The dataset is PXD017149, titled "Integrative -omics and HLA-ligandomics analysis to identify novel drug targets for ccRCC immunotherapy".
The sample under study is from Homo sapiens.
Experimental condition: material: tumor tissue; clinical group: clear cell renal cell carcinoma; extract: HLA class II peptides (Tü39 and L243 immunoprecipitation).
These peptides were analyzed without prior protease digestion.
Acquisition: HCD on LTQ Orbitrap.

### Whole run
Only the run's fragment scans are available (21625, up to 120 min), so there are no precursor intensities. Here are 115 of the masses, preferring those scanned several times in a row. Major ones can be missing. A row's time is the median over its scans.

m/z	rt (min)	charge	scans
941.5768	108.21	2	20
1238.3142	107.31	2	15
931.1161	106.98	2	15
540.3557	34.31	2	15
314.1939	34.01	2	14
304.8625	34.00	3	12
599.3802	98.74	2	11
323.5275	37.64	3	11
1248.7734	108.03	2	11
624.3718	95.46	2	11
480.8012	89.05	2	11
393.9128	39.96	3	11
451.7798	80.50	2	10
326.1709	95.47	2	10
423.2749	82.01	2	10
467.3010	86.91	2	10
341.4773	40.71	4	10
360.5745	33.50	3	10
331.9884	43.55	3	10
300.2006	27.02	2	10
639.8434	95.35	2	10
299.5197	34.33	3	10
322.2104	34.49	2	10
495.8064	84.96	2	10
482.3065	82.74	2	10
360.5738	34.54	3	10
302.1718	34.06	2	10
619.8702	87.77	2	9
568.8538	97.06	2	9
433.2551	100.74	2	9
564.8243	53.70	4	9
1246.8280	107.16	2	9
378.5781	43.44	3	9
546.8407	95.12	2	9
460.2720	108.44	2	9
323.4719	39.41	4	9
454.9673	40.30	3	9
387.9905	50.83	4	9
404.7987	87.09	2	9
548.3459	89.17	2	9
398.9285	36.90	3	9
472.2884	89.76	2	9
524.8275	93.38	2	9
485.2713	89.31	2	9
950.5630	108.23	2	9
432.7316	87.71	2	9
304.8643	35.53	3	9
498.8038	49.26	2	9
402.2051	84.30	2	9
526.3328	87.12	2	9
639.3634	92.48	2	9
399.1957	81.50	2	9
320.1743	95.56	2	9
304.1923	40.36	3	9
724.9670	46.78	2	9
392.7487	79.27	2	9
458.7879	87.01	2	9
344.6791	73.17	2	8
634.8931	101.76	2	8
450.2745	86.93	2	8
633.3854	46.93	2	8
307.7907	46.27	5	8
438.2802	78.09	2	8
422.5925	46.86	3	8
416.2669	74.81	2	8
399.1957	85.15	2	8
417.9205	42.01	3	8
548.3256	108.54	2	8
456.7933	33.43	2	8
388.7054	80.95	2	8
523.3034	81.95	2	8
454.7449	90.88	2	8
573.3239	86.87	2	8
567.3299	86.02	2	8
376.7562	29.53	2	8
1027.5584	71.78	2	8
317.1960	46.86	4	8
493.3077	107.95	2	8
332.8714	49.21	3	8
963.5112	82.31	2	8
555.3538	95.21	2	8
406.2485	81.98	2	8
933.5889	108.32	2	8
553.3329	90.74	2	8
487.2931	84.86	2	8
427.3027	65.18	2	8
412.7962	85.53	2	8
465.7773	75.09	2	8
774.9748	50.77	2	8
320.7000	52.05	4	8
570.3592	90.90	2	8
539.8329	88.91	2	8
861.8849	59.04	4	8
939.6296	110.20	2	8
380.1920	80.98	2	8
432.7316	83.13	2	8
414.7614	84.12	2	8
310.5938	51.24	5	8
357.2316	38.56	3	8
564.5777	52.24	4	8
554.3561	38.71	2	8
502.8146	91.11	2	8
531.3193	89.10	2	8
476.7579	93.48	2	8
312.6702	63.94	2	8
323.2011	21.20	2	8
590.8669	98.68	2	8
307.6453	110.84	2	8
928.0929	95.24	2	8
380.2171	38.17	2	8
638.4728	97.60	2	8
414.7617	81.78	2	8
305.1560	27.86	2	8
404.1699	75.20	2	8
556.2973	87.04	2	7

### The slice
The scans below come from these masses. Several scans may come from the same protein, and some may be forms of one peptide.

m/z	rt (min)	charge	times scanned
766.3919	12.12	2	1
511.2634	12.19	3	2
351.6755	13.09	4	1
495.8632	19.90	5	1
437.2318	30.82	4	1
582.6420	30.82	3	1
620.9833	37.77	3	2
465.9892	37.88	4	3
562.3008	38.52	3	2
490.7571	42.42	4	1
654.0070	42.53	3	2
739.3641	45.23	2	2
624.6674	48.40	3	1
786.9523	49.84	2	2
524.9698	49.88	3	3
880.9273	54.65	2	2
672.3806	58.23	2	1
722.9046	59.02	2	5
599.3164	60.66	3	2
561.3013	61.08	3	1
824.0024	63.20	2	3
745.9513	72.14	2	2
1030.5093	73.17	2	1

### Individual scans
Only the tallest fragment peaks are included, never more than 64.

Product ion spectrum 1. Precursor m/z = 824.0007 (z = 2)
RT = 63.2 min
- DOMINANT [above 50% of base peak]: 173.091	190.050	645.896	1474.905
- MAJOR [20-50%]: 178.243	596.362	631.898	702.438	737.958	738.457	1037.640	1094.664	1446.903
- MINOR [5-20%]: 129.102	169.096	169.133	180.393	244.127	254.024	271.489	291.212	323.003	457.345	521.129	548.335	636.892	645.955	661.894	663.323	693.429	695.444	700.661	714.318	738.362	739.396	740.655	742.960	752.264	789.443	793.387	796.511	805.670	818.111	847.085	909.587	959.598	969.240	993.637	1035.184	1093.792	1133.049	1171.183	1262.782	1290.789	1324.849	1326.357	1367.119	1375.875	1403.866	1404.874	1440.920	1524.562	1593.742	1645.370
Best hit: RKPSLLTLQGPVLAPG
Confidence: secure
Source protein: Leukocyte immunoglobulin-like receptor subfamily A member 6 (LILRA6, Q6PI73) (or a close relative)
Assignments: [(173.091, "y2"), (1474.905, "b14"), (645.896, "b12++"), (738.457, "b14++ 13C"), (702.438, "b13++"), (737.958, "b14++"), (1446.903, "a14"), (1094.664, "b10"), (1037.640, "b9"), (596.362, "b11++"), (1290.789, "b12"), (244.127, "y3"), (909.587, "b8"), (1404.874, "b13 13C"), (169.096, "internal AP"), (1403.866, "b13"), (1375.875, "a13"), (693.429, "b13-H2O++"), (695.444, "b6"), (796.511, "b7"), (636.892, "b12-H2O++"), (1262.782, "a12")]

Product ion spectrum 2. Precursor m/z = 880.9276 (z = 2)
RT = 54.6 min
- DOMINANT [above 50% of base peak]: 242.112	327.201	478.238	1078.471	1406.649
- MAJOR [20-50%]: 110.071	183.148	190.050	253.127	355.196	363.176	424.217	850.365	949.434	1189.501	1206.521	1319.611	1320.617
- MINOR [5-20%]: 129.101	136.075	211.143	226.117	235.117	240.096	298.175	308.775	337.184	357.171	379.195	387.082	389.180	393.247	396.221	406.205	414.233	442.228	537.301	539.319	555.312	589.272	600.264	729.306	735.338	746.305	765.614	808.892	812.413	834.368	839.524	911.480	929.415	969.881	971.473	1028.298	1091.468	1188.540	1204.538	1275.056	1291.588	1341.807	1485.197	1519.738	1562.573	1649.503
Best hit: SGPLSLQEVDEQPQHP
Confidence: secure
Source protein: Phosphatidylethanolamine-binding protein 1 (PEBP1, P30086)
Assignments: [(478.238, "y4"), (242.112, "b3"), (1078.471, "y9"), (1406.649, "y12"), (327.201, "a4"), (1189.501, "y10-NH3"), (850.365, "y7"), (1320.617, "y11 13C"), (949.434, "y8"), (363.176, "y3-H2O"), (424.217, "b5-H2O"), (1319.611, "y11"), (253.127, "y2"), (355.196, "b4"), (183.148, "internal PL-CO"), (110.071, "H immonium"), (537.301, "b6-H2O"), (812.413, "b8"), (226.117, "internal QP"), (555.312, "b6"), (911.480, "b9"), (442.228, "b5"), (589.272, "y5-NH3"), (235.117, "y2-H2O"), (298.175, "internal PLS"), (337.184, "b4-H2O"), (1519.738, "y13"), (808.892, "y14++"), (414.233, "a5"), (735.338, "y6"), (211.143, "internal PL"), (357.171, "internal QEV"), (539.319, "internal PLSLQ")]

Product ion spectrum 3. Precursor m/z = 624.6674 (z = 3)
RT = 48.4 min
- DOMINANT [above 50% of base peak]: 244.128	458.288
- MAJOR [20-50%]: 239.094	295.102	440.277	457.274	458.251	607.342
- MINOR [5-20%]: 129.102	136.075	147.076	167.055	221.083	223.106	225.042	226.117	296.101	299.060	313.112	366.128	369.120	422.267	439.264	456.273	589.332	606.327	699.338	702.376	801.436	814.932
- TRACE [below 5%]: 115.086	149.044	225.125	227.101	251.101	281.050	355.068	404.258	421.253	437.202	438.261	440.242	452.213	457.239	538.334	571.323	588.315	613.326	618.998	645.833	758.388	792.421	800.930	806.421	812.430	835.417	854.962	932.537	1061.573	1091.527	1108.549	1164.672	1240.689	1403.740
Best hit: YSDVEKLNAAKALPQPQ
Confidence: secure
Source protein: Hemopexin (HPX, P02790)
Assignments: [(244.128, "y2"), (136.075, "Y immonium"), (147.076, "y1"), (226.117, "y2-H2O"), (814.932, "b15++"), (223.106, "a2"), (702.376, "b13++"), (366.128, "b3"), (1091.527, "b10"), (251.101, "b2"), (227.101, "y2-NH3"), (1403.740, "b13"), (452.213, "y4-NH3"), (645.833, "b12++"), (806.421, "b15-NH3++"), (835.417, "b7"), (854.962, "y16++")]

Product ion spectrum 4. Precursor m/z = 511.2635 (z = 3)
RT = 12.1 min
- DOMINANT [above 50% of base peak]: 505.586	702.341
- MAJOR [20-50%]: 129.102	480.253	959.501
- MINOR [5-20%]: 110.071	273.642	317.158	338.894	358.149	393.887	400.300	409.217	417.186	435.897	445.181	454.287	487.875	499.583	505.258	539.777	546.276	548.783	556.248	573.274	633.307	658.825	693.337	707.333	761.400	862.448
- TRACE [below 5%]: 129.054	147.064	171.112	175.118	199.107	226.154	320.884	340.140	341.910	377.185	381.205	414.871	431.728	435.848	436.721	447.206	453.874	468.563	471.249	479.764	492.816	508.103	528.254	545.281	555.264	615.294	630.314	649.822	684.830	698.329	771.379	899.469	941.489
Best hit: KSGYHPTKSHSFR
Confidence: secure
Source protein: Complement factor H-related protein 2 (CFHR2, P36980)
Assignments: [(702.341, "y12++"), (505.586, "precursor-NH3+++"), (959.501, "y8"), (480.253, "y8++"), (633.307, "y5"), (573.274, "b5"), (658.825, "y11++"), (761.400, "y6"), (505.258, "precursor-H2O+++"), (548.783, "y9++"), (445.181, "internal SGYH"), (110.071, "H immonium"), (546.276, "y4"), (693.337, "y12-H2O++"), (862.448, "y7"), (539.777, "y9-H2O++"), (409.217, "y3"), (273.642, "y4++"), (317.158, "y5++"), (358.149, "internal GYH"), (556.248, "b5-NH3"), (175.118, "y1"), (471.249, "y8-H2O++"), (545.281, "a5"), (199.107, "b2-NH3"), (381.205, "y6++"), (555.264, "b5-H2O"), (431.728, "y7++"), (941.489, "y8-H2O"), (899.469, "b8"), (468.563, "y12+++"), (377.185, "b7-H2O++"), (649.822, "y11-H2O++"), (630.314, "y10++"), (771.379, "b7"), (615.294, "y5-H2O")]

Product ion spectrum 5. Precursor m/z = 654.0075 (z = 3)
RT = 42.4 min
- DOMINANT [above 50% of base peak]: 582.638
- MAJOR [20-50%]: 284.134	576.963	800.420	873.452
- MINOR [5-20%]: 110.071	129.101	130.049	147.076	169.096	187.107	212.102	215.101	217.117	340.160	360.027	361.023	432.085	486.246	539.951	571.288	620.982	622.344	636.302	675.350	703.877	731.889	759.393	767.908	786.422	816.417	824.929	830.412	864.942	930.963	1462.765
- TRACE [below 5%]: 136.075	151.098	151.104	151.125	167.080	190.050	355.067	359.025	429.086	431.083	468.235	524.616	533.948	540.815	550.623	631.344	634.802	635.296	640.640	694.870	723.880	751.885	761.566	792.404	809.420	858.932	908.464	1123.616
Best hit: VDPNQYYKIRSQAIHQ
Confidence: secure
Source protein: Lysine--tRNA ligase (KARS1, Q15046)
Assignments: [(582.638, "y14+++"), (873.452, "y14++"), (284.134, "y2"), (824.929, "y13++"), (147.076, "y1"), (703.877, "y11++"), (187.107, "a2"), (767.908, "y12++"), (620.982, "y15+++"), (215.101, "b2"), (110.071, "H immonium"), (340.160, "internal PNQ"), (130.049, "y1-NH3"), (864.942, "y14-NH3++"), (816.417, "y13-NH3++"), (622.344, "y10++"), (759.393, "y12-NH3++"), (930.963, "y15++"), (540.815, "y9++"), (694.870, "y11-H2O++"), (136.075, "Y immonium")]

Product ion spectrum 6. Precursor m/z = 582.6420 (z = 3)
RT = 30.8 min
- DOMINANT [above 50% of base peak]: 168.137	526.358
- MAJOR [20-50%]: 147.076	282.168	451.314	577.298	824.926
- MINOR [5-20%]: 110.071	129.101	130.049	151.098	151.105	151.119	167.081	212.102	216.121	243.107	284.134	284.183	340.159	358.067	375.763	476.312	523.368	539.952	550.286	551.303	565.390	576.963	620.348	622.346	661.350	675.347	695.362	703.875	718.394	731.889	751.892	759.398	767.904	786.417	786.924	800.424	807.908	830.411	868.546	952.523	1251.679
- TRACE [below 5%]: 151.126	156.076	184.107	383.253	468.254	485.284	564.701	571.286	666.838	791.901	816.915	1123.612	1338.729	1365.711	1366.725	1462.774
Compared with scan 5, the neutral mass is about 214.10 Da lighter. Shared peaks include that scan's y1, y2, y10++, y11++, y12++ and y13++.
Best hit: PNQYYKIRSQAIHQ
Confidence: secure
Source protein: Lysine--tRNA ligase (KARS1, Q15046)
Assignments: [(824.926, "y13++"), (577.298, "precursor-NH3+++ 13C"), (147.076, "y1"), (767.904, "y12++"), (110.071, "H immonium"), (576.963, "precursor-NH3+++"), (212.102, "b2"), (284.134, "y2"), (731.889, "b12++"), (759.398, "y12-NH3++"), (800.424, "b13++"), (622.346, "y10++"), (703.875, "y11++"), (675.347, "b11++"), (340.159, "b3"), (130.049, "y1-NH3"), (550.286, "y13+++"), (695.362, "y11-NH3++"), (952.523, "y8"), (485.284, "internal IRSQ"), (666.838, "b11-NH3++"), (791.901, "b13-NH3++"), (184.107, "a2"), (1462.774, "b12"), (468.254, "y4")]

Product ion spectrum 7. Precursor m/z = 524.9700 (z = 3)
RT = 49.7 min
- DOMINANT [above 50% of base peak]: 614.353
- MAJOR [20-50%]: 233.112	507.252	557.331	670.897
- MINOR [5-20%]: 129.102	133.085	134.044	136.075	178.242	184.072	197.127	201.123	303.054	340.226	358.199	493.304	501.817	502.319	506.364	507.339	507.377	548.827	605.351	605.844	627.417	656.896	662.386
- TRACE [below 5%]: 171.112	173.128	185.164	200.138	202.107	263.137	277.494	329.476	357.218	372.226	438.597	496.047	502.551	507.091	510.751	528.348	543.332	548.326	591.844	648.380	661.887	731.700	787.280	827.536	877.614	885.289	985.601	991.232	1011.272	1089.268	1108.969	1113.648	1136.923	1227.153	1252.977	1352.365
Best hit: KTGKLVSLSAQNLVD
Confidence: secure
Source protein: Cathepsin S (CTSS, P25774)
Assignments: [(614.353, "b12++"), (670.897, "b13++"), (557.331, "b11++"), (233.112, "y2"), (605.844, "b12-NH3++"), (493.304, "b10++"), (605.351, "b12-H2O++"), (627.417, "b6"), (201.123, "internal SL"), (662.386, "b13-NH3++"), (134.044, "y1"), (548.827, "b11-H2O++ 13C"), (1113.648, "b11"), (548.326, "b11-H2O++"), (173.128, "internal SL-CO"), (661.887, "b13-H2O++"), (985.601, "b10"), (827.536, "b8"), (528.348, "b5")]

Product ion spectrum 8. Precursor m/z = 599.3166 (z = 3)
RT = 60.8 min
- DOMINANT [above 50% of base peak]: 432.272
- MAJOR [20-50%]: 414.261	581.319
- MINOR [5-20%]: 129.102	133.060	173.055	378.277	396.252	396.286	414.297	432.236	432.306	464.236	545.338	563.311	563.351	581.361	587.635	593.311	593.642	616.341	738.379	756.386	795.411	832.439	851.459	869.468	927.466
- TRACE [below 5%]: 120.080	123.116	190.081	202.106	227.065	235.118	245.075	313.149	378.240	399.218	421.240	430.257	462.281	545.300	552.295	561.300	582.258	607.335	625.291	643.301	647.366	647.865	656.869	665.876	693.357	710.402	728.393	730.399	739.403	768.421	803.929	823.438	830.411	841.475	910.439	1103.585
Best hit: EDLERLLPHKVFEGN
Confidence: secure
Source protein: Glucose-6-phosphate isomerase (GPI, P06744)
Assignments: [(869.468, "b7"), (133.060, "y1"), (593.642, "precursor-NH3+++"), (756.386, "b6"), (927.466, "y8"), (738.379, "b6-H2O"), (832.439, "b14++"), (464.236, "y8++"), (851.459, "b7-H2O"), (593.311, "precursor-H2O+++"), (795.411, "b13-NH3++"), (173.055, "y2-NH3"), (616.341, "b10++"), (625.291, "b5-H2O"), (665.876, "b11++"), (120.080, "F immonium"), (190.081, "y2"), (803.929, "b13++"), (656.869, "b11-H2O++"), (1103.585, "b9"), (830.411, "y7"), (841.475, "a7"), (910.439, "y8-NH3"), (693.357, "y6"), (739.403, "b12++"), (823.438, "b14-H2O++"), (607.335, "b10-H2O++"), (643.301, "b5"), (313.149, "b5-H2O++"), (462.281, "internal PHKV"), (227.065, "b2-H2O"), (552.295, "b9++"), (245.075, "b2"), (728.393, "a6"), (730.399, "b12-H2O++")]

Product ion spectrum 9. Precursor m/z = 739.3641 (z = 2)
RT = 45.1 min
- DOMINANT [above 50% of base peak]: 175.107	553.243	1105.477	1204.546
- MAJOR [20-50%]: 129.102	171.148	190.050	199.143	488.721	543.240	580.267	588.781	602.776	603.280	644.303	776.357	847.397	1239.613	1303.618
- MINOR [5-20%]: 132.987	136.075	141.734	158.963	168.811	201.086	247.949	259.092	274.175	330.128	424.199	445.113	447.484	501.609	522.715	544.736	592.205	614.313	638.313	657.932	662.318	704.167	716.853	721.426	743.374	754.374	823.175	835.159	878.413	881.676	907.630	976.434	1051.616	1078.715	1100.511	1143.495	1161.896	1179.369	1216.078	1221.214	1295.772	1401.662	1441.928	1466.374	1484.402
Best hit: GEKM(ox)SINAEEVVVG
Confidence: secure
Source protein: Sodium/potassium-transporting ATPase subunit alpha-1 (ATP1A1, P05023)
Assignments: [(1204.546, "b11"), (1105.477, "b10"), (553.243, "b10++"), (175.107, "y2"), (199.143, "internal VV"), (1303.618, "b12"), (603.280, "b11++ 13C"), (602.776, "b11++"), (776.357, "b7"), (171.148, "internal VV-CO"), (1239.613, "b12-CH4SO"), (644.303, "b6-H2O"), (488.721, "b9++"), (847.397, "b8"), (662.318, "b6"), (259.092, "internal EE"), (976.434, "b9"), (424.199, "b8++"), (330.128, "internal AEE"), (274.175, "y3"), (201.086, "internal AE")]

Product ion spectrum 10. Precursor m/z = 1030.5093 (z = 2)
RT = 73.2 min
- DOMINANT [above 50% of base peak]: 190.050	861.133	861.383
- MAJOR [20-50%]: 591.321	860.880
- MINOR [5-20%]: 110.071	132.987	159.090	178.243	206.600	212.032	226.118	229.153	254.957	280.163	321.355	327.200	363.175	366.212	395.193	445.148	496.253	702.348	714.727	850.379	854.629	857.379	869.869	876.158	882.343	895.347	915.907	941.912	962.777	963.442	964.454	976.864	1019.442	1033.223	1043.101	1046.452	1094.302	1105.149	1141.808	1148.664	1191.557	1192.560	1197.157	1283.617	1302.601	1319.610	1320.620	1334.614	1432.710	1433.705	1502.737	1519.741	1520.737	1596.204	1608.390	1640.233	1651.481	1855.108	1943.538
Best hit: WSGPLSLQEVDEQPQHPL
Confidence: probable
Source protein: Phosphatidylethanolamine-binding protein 1 (PEBP1, P30086)
Assignments: [(591.321, "y5"), (229.153, "y2"), (159.090, "W immonium"), (964.454, "y8 13C"), (1192.560, "y10 13C"), (1302.601, "y11-NH3"), (1320.620, "y11 13C"), (1433.705, "y12 13C"), (1319.610, "y11"), (963.442, "y8"), (1520.737, "y13 13C"), (1191.557, "y10"), (366.212, "y3"), (110.071, "H immonium"), (1519.741, "y13"), (1432.710, "y12"), (702.348, "y6-NH3")]

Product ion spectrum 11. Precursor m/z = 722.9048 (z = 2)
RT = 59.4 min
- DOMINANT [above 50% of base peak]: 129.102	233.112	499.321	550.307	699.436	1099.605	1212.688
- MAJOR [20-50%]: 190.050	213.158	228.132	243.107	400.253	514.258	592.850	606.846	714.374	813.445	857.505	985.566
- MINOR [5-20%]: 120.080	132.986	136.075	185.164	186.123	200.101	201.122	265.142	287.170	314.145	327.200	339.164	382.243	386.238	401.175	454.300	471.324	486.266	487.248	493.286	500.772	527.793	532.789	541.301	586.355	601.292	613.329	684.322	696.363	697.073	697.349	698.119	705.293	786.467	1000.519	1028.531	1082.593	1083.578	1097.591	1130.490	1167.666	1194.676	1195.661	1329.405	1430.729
Relative to scan 7, the neutral mass is about 128.09 Da lighter. Shared peaks include scan 7's y2. Moved by the same mass: that scan's b5 to 400.253 (b4 here), b6 to 499.321 (b5 here), b8 to 699.436 (b7 here), b10 to 857.505 (b9 here), b11 to 985.566 (b10 here).
Best hit: TGKLVSLSAQNLVD
Confidence: secure
Source protein: Cathepsin S (CTSS, P25774)
Assignments: [(499.321, "b5"), (550.307, "b11++"), (1099.605, "b11"), (1212.688, "b12"), (233.112, "y2"), (699.436, "b7"), (400.253, "b4"), (985.566, "b10"), (606.846, "b12++"), (857.505, "b9"), (243.107, "internal QN"), (213.158, "internal LV"), (228.132, "internal NL"), (541.301, "b11-H2O++"), (493.286, "b10++"), (786.467, "b8"), (185.164, "internal LV-CO"), (327.200, "internal NLV"), (586.355, "b6"), (1195.661, "b12-NH3"), (382.243, "b4-H2O"), (287.170, "b3"), (201.122, "internal SL"), (186.123, "internal GK"), (471.324, "a5"), (200.101, "internal AQ"), (1194.676, "b12-H2O"), (314.145, "internal AQN"), (401.175, "internal SAQN")]

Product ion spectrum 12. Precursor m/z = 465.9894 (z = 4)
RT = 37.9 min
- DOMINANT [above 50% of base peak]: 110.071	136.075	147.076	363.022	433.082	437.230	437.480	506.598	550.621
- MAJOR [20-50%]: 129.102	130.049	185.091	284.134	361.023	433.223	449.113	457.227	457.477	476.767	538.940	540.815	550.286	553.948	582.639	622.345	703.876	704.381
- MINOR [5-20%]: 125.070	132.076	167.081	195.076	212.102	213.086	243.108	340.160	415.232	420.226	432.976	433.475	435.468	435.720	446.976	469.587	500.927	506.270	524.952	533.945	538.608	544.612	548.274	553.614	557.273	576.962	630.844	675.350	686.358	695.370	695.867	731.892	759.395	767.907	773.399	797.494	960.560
Compared with scan 5, the neutral mass is about 99.07 Da lighter. Shared peaks include scan 5's y1, y2, y9++, y10++, y11++, y12++ and y14+++.
Best hit: DPNQYYKIRSQAIHQ
Confidence: secure
Source protein: Lysine--tRNA ligase (KARS1, Q15046)
Assignments: [(147.076, "y1"), (110.071, "H immonium"), (437.480, "y14++++ 13C"), (136.075, "Y immonium"), (437.230, "y14++++"), (550.621, "y13+++ 13C"), (185.091, "a2"), (476.767, "y8++"), (540.815, "y9++"), (130.049, "y1-NH3"), (284.134, "y2"), (622.345, "y10++"), (550.286, "y13+++"), (704.381, "y11++ 13C"), (703.876, "y11++"), (582.639, "y14+++"), (415.232, "y10+++"), (340.160, "internal PNQ"), (469.587, "y11+++"), (213.086, "b2"), (420.226, "y7++"), (767.907, "y12++"), (195.076, "b2-H2O"), (695.867, "y11-NH3++ 13C"), (759.395, "y12-NH3++"), (695.370, "y11-NH3++")]

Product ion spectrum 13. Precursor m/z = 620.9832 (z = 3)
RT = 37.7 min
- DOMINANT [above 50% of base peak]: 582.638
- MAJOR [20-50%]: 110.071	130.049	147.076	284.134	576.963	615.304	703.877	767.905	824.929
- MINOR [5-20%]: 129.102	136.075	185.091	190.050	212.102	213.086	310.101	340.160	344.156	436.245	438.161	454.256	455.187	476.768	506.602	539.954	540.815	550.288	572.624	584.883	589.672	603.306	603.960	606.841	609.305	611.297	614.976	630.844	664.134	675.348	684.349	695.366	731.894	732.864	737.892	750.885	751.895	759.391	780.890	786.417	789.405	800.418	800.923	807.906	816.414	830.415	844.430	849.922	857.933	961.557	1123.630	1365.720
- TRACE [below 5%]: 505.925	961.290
The same neutral mass as scan 12, in a different charge state and at about the same time. Shared peaks include that scan's y1, y2, y8++, y9++, y11++, y12++, y13+++ and y14+++.
Best hit: DPNQYYKIRSQAIHQ
Confidence: secure
Source protein: Lysine--tRNA ligase (KARS1, Q15046)
Assignments: [(582.638, "y14+++"), (703.877, "y11++"), (147.076, "y1"), (110.071, "H immonium"), (824.929, "y13++"), (284.134, "y2"), (767.905, "y12++"), (615.304, "precursor-NH3+++"), (130.049, "y1-NH3"), (759.391, "y12-NH3++"), (185.091, "a2"), (789.405, "b13++"), (212.102, "internal PN"), (732.864, "b12++"), (213.086, "b2"), (857.933, "b14++"), (540.815, "y9++"), (455.187, "b4"), (614.976, "precursor-H2O+++"), (816.414, "y13-NH3++"), (476.768, "y8++"), (310.101, "b3-NH3"), (136.075, "Y immonium"), (695.366, "y11-NH3++"), (780.890, "b13-NH3++"), (550.288, "y13+++"), (340.160, "internal PNQ"), (438.161, "b4-NH3")]

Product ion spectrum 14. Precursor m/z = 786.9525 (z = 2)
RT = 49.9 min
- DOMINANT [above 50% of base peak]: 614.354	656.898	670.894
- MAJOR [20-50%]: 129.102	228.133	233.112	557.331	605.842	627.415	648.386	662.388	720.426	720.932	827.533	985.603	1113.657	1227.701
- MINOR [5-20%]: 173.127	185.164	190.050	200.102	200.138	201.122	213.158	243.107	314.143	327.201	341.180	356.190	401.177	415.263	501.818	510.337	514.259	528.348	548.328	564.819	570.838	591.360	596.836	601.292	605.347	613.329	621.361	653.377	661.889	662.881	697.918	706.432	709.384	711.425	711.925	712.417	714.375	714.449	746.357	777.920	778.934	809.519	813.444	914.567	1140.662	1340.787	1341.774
The same neutral mass as scan 7, in a different charge state and at about the same time. The peaks in common include that scan's b6, b8, b10, b11, b11++, b12++, b13++ and y2.
Best hit: KTGKLVSLSAQNLVD
Confidence: secure
Source protein: Cathepsin S (CTSS, P25774)
Assignments: [(614.354, "b12++"), (670.894, "b13++"), (627.415, "b6"), (1113.657, "b11"), (827.533, "b8"), (1227.701, "b12"), (605.842, "b12-NH3++"), (662.388, "b13-NH3++"), (720.932, "b14++ 13C"), (985.603, "b10"), (557.331, "b11++"), (720.426, "b14++"), (233.112, "y2"), (228.133, "internal NL"), (1340.787, "b13"), (914.567, "b9"), (1341.774, "b13 13C"), (605.347, "b12-H2O++"), (415.263, "b4"), (661.889, "b13-H2O++"), (201.122, "internal SL"), (714.449, "b7"), (528.348, "b5"), (173.127, "internal SL-CO"), (200.138, "internal NL-CO"), (327.201, "internal NLV"), (213.158, "internal LV"), (662.881, "b13-NH3++ 13C"), (809.519, "b8-H2O"), (185.164, "internal LV-CO"), (243.107, "internal QN"), (510.337, "b5-H2O"), (200.102, "internal AQ"), (548.328, "b11-H2O++"), (401.177, "internal SAQN"), (711.925, "b14-H2O++ 13C"), (314.143, "internal AQN"), (711.425, "b14-H2O++"), (356.190, "internal QNL"), (712.417, "b14-H2O++ 13C2"), (746.357, "y7")]

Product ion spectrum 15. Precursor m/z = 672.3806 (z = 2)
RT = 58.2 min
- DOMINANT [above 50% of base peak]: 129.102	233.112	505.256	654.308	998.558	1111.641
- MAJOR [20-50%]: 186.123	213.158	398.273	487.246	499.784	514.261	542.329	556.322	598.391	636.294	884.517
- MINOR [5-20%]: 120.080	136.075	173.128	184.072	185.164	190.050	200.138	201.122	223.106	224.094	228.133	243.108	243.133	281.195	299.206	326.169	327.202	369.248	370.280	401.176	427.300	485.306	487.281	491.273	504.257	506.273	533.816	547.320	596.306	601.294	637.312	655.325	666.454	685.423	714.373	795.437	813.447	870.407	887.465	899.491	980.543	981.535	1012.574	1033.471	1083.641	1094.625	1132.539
Compared with scan 11, this peptide measures about 101.05 Da lighter. Shared peaks include scan 11's y2. Moved by the same mass: that scan's b3 to 186.123 (b2 here), b4 to 299.206 (b3 here), b5 to 398.273 (b4 here), b6 to 485.306 (b5 here), b7 to 598.391 (b6 here).
Best hit: GKLVSLSAQNLVD
Confidence: secure
Source protein: Cathepsin S (CTSS, P25774)
Assignments: [(998.558, "b10"), (1111.641, "b11"), (233.112, "y2"), (398.273, "b4"), (884.517, "b9"), (556.322, "b11++"), (186.123, "b2"), (598.391, "b6"), (499.784, "b10++"), (981.535, "b10-NH3"), (370.280, "a4"), (401.176, "internal SAQN"), (1094.625, "b11-NH3"), (485.306, "b5"), (1083.641, "a11"), (299.206, "b3"), (685.423, "b7"), (547.320, "b11-H2O++"), (980.543, "b10-H2O"), (327.202, "internal NLV"), (281.195, "b3-H2O"), (491.273, "b10-NH3++")]

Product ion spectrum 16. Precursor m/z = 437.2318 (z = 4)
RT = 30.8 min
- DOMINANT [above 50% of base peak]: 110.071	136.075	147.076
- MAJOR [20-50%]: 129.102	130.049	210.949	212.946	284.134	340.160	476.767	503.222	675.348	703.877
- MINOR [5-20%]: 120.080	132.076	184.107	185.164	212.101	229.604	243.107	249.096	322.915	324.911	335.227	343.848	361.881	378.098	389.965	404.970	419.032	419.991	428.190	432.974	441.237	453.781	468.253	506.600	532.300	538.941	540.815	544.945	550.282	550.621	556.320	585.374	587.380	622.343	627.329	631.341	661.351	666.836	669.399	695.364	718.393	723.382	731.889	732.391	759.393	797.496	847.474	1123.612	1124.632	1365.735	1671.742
Same neutral mass as scan 6, in a different charge state and at about the same time. Recurring here: scan 6's b11++, b12++, y1, y2, y4, y10++, y11++ and y13+++.
Best hit: PNQYYKIRSQAIHQ
Confidence: secure
Source protein: Lysine--tRNA ligase (KARS1, Q15046)
Assignments: [(110.071, "H immonium"), (136.075, "Y immonium"), (147.076, "y1"), (130.049, "y1-NH3"), (340.160, "b3"), (284.134, "y2"), (675.348, "b11++"), (703.877, "y11++"), (503.222, "b4"), (476.767, "y8++"), (550.621, "y13+++ 13C"), (540.815, "y9++"), (243.107, "internal NQ"), (212.101, "b2"), (695.364, "y11-NH3++"), (622.343, "y10++"), (550.282, "y13+++"), (732.391, "b12++ 13C"), (432.974, "precursor-NH3++++"), (468.253, "y4"), (666.836, "b11-NH3++"), (731.889, "b12++"), (759.393, "y12-NH3++"), (723.382, "b12-NH3++"), (184.107, "a2")]

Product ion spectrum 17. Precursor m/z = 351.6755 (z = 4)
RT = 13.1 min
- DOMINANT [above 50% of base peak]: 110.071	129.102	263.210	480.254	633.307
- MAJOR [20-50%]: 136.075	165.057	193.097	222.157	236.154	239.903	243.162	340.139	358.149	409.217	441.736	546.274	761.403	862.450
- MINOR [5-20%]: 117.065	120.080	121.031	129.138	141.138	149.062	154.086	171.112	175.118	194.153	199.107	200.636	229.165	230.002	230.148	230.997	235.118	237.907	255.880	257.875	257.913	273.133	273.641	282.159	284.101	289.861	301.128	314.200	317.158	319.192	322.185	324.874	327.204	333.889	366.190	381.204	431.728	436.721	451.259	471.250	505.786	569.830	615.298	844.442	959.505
Compared with scan 4, this peptide measures about 128.10 Da lighter. Recurring here: that scan's y5, y5++, y6, y6++, y7, y7++, y8 and y8++.
Best hit: SGYHPTKSHSFR
Confidence: secure
Source protein: Complement factor H-related protein 2 (CFHR2, P36980)
Assignments: [(110.071, "H immonium"), (633.307, "y5"), (480.254, "y8++"), (409.217, "y3"), (862.450, "y7"), (136.075, "Y immonium"), (358.149, "internal GYH"), (761.403, "y6"), (546.274, "y4"), (431.728, "y7++"), (175.118, "y1"), (366.190, "y9+++"), (327.204, "internal PTK"), (322.185, "y2"), (273.641, "y4++"), (117.065, "a2"), (120.080, "F immonium"), (844.442, "y7-H2O"), (471.250, "y8-H2O++"), (381.204, "y6++"), (959.505, "y8"), (317.158, "y5++")]

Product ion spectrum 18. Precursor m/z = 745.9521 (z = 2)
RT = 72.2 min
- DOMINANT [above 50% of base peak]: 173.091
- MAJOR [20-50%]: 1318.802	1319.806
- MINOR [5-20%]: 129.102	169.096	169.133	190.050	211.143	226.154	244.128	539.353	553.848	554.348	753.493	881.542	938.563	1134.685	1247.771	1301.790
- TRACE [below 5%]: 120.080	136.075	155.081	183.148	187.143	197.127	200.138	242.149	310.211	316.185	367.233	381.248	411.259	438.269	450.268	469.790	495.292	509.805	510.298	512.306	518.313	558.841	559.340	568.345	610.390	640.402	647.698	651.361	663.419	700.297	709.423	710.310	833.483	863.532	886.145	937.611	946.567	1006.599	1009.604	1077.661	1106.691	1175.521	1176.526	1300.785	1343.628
Against scan 1, this peptide measures about 156.10 Da lighter. Recurring here: scan 1's y2 and y3. Shifted by that mass: that scan's b6 to 539.353 (b5 here), b7 to 640.402 (b6 here), b8 to 753.493 (b7 here), b9 to 881.542 (b8 here), b10 to 938.563 (b9 here).
Best hit: KPSLLTLQGPVLAPG
Confidence: secure
Source protein: Leukocyte immunoglobulin-like receptor subfamily A member 6 (LILRA6, Q6PI73) (or a close relative)
Assignments: [(173.091, "y2"), (1319.806, "b13 13C"), (1318.802, "b13"), (1134.685, "b11"), (881.542, "b8"), (938.563, "b9"), (1247.771, "b12"), (244.128, "y3"), (226.154, "b2"), (753.493, "b7"), (169.133, "internal PV-CO"), (539.353, "b5"), (169.096, "internal AP"), (1301.790, "b13-NH3"), (381.248, "internal PVLA"), (310.211, "internal PVL"), (518.313, "b10++"), (640.402, "b6"), (1300.785, "b13-H2O"), (242.149, "internal LQ"), (863.532, "b8-H2O"), (155.081, "y2-H2O"), (197.127, "internal PV"), (411.259, "internal PSLL"), (559.340, "b11-H2O++ 13C"), (1106.691, "a11"), (367.233, "internal GPVL"), (469.790, "b9++"), (558.841, "b11-H2O++"), (510.298, "b10-NH3++ 13C"), (509.805, "b10-NH3++"), (512.306, "internal PSLLT")]

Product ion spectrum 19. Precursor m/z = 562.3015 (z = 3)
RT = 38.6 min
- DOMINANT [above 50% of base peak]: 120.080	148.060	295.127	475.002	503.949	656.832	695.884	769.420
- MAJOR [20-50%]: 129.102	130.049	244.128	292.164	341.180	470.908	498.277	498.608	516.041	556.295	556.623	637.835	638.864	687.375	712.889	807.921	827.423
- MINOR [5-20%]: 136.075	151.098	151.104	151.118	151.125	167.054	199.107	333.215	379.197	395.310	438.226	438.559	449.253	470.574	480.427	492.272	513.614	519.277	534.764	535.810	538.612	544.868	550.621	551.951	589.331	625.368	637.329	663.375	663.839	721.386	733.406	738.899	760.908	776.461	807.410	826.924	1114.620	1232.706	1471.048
Best hit: SGVYKKLTGKDVNFE
Confidence: secure
Source protein: Small ribosomal subunit protein eS7 (RPS7, P62081)
Assignments: [(120.080, "F immonium"), (695.884, "b13++"), (148.060, "y1"), (295.127, "y2"), (769.420, "b14++"), (244.128, "b3"), (556.623, "precursor-NH3+++"), (638.864, "b12++"), (130.049, "y1-H2O"), (292.164, "internal YK"), (687.375, "b13-NH3++"), (556.295, "precursor-H2O+++"), (589.331, "b11++"), (721.386, "y12++"), (136.075, "Y immonium"), (760.908, "b14-NH3++"), (776.461, "b7"), (663.375, "b6")]

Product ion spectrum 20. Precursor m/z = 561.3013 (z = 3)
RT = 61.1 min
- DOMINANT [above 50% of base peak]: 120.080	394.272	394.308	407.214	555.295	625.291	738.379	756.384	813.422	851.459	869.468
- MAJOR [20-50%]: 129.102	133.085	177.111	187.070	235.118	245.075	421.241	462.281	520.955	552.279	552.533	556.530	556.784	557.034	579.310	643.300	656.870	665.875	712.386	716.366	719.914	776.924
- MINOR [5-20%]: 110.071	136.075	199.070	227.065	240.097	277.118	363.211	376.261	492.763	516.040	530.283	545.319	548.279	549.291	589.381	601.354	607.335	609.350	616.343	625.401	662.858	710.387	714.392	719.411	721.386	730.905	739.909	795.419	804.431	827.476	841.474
Against scan 8, this peptide measures about 114.05 Da lighter. Shared peaks include that scan's b2, b5, b6, b7, b10++ and b11++. Shifted by that mass, divided by the ion's charge: that scan's y6 to 579.310 (y5 here), y7 to 716.366 (y6 here), y8 to 813.422 (y7 here), y8++ to 407.214 (y7++ here).
Best hit: EDLERLLPHKVFEG
Confidence: secure
Source protein: Glucose-6-phosphate isomerase (GPI, P06744)
Assignments: [(813.422, "y7"), (738.379, "b6-H2O"), (625.291, "b5-H2O"), (120.080, "F immonium"), (407.214, "y7++"), (555.295, "precursor-H2O+++"), (756.384, "b6"), (869.468, "b7"), (851.459, "b7-H2O"), (187.070, "y2-H2O"), (716.366, "y6"), (579.310, "y5"), (235.118, "internal PH"), (462.281, "internal PHKV"), (665.875, "b11++"), (245.075, "b2"), (643.300, "b5"), (656.870, "b11-H2O++"), (719.914, "y12++ 13C"), (776.924, "y13++"), (363.211, "internal PHK"), (795.419, "y7-H2O"), (607.335, "b10-H2O++"), (616.343, "b10++"), (277.118, "internal FE"), (110.071, "H immonium"), (841.474, "a7"), (719.411, "y12++"), (609.350, "internal PHKVF"), (227.065, "b2-H2O")]

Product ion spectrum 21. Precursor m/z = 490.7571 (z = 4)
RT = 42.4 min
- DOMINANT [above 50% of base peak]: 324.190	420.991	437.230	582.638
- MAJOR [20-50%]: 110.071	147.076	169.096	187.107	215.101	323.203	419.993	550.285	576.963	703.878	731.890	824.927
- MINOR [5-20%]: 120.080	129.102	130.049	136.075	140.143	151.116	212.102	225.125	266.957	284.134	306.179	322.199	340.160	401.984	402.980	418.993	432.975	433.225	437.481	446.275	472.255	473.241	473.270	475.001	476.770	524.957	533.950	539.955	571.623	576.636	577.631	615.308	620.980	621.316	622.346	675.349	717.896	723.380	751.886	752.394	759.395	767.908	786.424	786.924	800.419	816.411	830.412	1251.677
Same neutral mass as scan 5, at another charge and at about the same time. Recurring here: that scan's y1, y2, y10++, y11++, y12++, y13++, y14+++ and y15+++.
Best hit: VDPNQYYKIRSQAIHQ
Confidence: secure
Source protein: Lysine--tRNA ligase (KARS1, Q15046)
Assignments: [(582.638, "y14+++"), (437.230, "y14++++"), (187.107, "a2"), (215.101, "b2"), (824.927, "y13++"), (147.076, "y1"), (703.878, "y11++"), (110.071, "H immonium"), (550.285, "y13+++"), (437.481, "y14++++ 13C"), (767.908, "y12++"), (284.134, "y2"), (212.102, "internal PN"), (340.160, "internal PNQ"), (816.411, "y13-NH3++"), (130.049, "y1-NH3"), (136.075, "Y immonium"), (622.346, "y10++"), (621.316, "y15+++ 13C"), (759.395, "y12-NH3++"), (620.980, "y15+++"), (476.770, "y8++")]

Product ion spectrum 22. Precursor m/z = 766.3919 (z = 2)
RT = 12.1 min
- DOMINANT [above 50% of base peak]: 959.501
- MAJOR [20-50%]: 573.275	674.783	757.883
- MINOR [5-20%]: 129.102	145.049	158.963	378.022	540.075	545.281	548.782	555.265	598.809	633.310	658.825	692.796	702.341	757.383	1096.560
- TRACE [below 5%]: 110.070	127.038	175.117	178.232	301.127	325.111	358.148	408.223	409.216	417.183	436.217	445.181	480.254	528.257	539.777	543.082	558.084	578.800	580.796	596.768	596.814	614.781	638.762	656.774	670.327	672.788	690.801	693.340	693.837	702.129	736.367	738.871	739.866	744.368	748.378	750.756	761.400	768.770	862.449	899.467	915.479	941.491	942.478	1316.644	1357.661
Same neutral mass as scan 4, in a different charge state and at about the same time. The peaks in common include that scan's y5, y6, y7, y8, y8++, y9++, y11++ and y12++.
Best hit: KSGYHPTKSHSFR
Confidence: secure
Source protein: Complement factor H-related protein 2 (CFHR2, P36980)
Assignments: [(959.501, "y8"), (573.275, "b5"), (757.883, "precursor-H2O++ 13C"), (702.341, "y12++"), (1096.560, "y9"), (757.383, "precursor-H2O++"), (545.281, "a5"), (658.825, "y11++"), (555.265, "b5-H2O"), (548.782, "y9++"), (633.310, "y5"), (445.181, "internal SGYH"), (862.449, "y7"), (175.117, "y1"), (942.478, "y8-NH3"), (358.148, "internal GYH"), (436.217, "b4"), (110.070, "H immonium"), (539.777, "y9-H2O++"), (761.400, "y6"), (899.467, "b8"), (941.491, "y8-H2O"), (480.254, "y8++"), (301.127, "internal YH"), (693.837, "y12-H2O++ 13C"), (1316.644, "y11"), (409.216, "y3"), (1357.661, "b12"), (670.327, "b6"), (744.368, "y6-NH3"), (693.340, "y12-H2O++"), (528.257, "y4-H2O"), (408.223, "a4")]

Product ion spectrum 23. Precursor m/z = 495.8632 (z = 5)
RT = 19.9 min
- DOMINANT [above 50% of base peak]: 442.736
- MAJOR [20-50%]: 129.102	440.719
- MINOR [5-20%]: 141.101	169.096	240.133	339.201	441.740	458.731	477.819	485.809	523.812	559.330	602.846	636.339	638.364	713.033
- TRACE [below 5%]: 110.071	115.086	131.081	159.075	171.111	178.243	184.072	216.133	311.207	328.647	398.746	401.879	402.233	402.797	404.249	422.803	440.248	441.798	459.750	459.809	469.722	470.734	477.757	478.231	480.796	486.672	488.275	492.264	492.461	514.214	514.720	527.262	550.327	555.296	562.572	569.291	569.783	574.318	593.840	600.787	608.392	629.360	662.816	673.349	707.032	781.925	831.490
Best hit: PAAVTESKEGTEASASKGLEKKEK
Confidence: secure
Source protein: Signal peptide peptidase (HM13, Q8TCT9)
Assignments: [(129.102, "y1-H2O"), (602.846, "y11++"), (638.364, "y12++"), (240.133, "b3"), (559.330, "y10++"), (339.201, "b4"), (713.033, "y20+++"), (169.096, "b2"), (141.101, "a2"), (523.812, "y9++"), (636.339, "y18+++"), (492.264, "precursor-H2O^5"), (492.461, "precursor-NH3^5"), (311.207, "a4"), (831.490, "y7"), (527.262, "b11-H2O++"), (402.233, "y11+++"), (593.840, "y11-H2O++"), (629.360, "y12-H2O++"), (600.787, "b12++"), (440.248, "b5"), (569.291, "b6"), (550.327, "y10-H2O++"), (404.249, "y3"), (781.925, "y15++")]

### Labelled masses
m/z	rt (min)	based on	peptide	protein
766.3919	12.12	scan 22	KSGYHPTKSHSFR	CFHR2
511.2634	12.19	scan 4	KSGYHPTKSHSFR	CFHR2
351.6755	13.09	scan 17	SGYHPTKSHSFR	CFHR2
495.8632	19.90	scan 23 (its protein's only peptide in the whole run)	PAAVTESKEGTEASASKGLEKKEK	HM13 (rests on one peptide)
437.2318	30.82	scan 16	PNQYYKIRSQAIHQ	KARS1
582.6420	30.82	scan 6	PNQYYKIRSQAIHQ	KARS1
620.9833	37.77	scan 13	DPNQYYKIRSQAIHQ	KARS1
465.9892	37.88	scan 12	DPNQYYKIRSQAIHQ	KARS1
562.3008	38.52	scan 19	SGVYKKLTGKDVNFE	RPS7
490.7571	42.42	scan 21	VDPNQYYKIRSQAIHQ	KARS1
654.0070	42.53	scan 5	VDPNQYYKIRSQAIHQ	KARS1
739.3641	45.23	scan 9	GEKM(ox)SINAEEVVVG	ATP1A1
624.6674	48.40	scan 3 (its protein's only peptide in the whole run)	YSDVEKLNAAKALPQPQ	HPX (rests on one peptide)
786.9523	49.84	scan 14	KTGKLVSLSAQNLVD	CTSS
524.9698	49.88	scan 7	KTGKLVSLSAQNLVD	CTSS
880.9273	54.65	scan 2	SGPLSLQEVDEQPQHP	PEBP1
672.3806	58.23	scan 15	GKLVSLSAQNLVD	CTSS
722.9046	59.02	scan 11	TGKLVSLSAQNLVD	CTSS
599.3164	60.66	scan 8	EDLERLLPHKVFEGN	GPI
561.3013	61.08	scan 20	EDLERLLPHKVFEG	GPI
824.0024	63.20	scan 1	RKPSLLTLQGPVLAPG	LILRA6 (or a close relative)
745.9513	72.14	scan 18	KPSLLTLQGPVLAPG	LILRA6 (or a close relative)
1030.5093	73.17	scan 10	WSGPLSLQEVDEQPQHPL	PEBP1

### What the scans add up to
- Scans 1 and 18: 2 peptides of Leukocyte immunoglobulin-like receptor subfamily A member 6 (LILRA6, Q6PI73). These scans cover residues 223-238 of its 481 residues. Each could also come from a close relative.
- Scans 2 and 10: 2 peptides of Phosphatidylethanolamine-binding protein 1 (PEBP1, P30086). These scans cover residues 8-25 of its 187 residues.
- Scans 4, 17 and 22: 2 peptides of Complement factor H-related protein 2 (CFHR2, P36980). These scans cover residues 242-254 of its 270 residues.
- Scans 5, 6, 12, 13, 16 and 21: 3 peptides of Lysine--tRNA ligase (KARS1, Q15046). These scans cover residues 71-86 of its 597 residues.
- Scans 7, 11, 14 and 15: 3 peptides of Cathepsin S (CTSS, P25774). These scans cover residues 155-169 of its 331 residues.
- Scans 8 and 20: 2 peptides of Glucose-6-phosphate isomerase (GPI, P06744). These scans cover residues 457-471 of its 558 residues.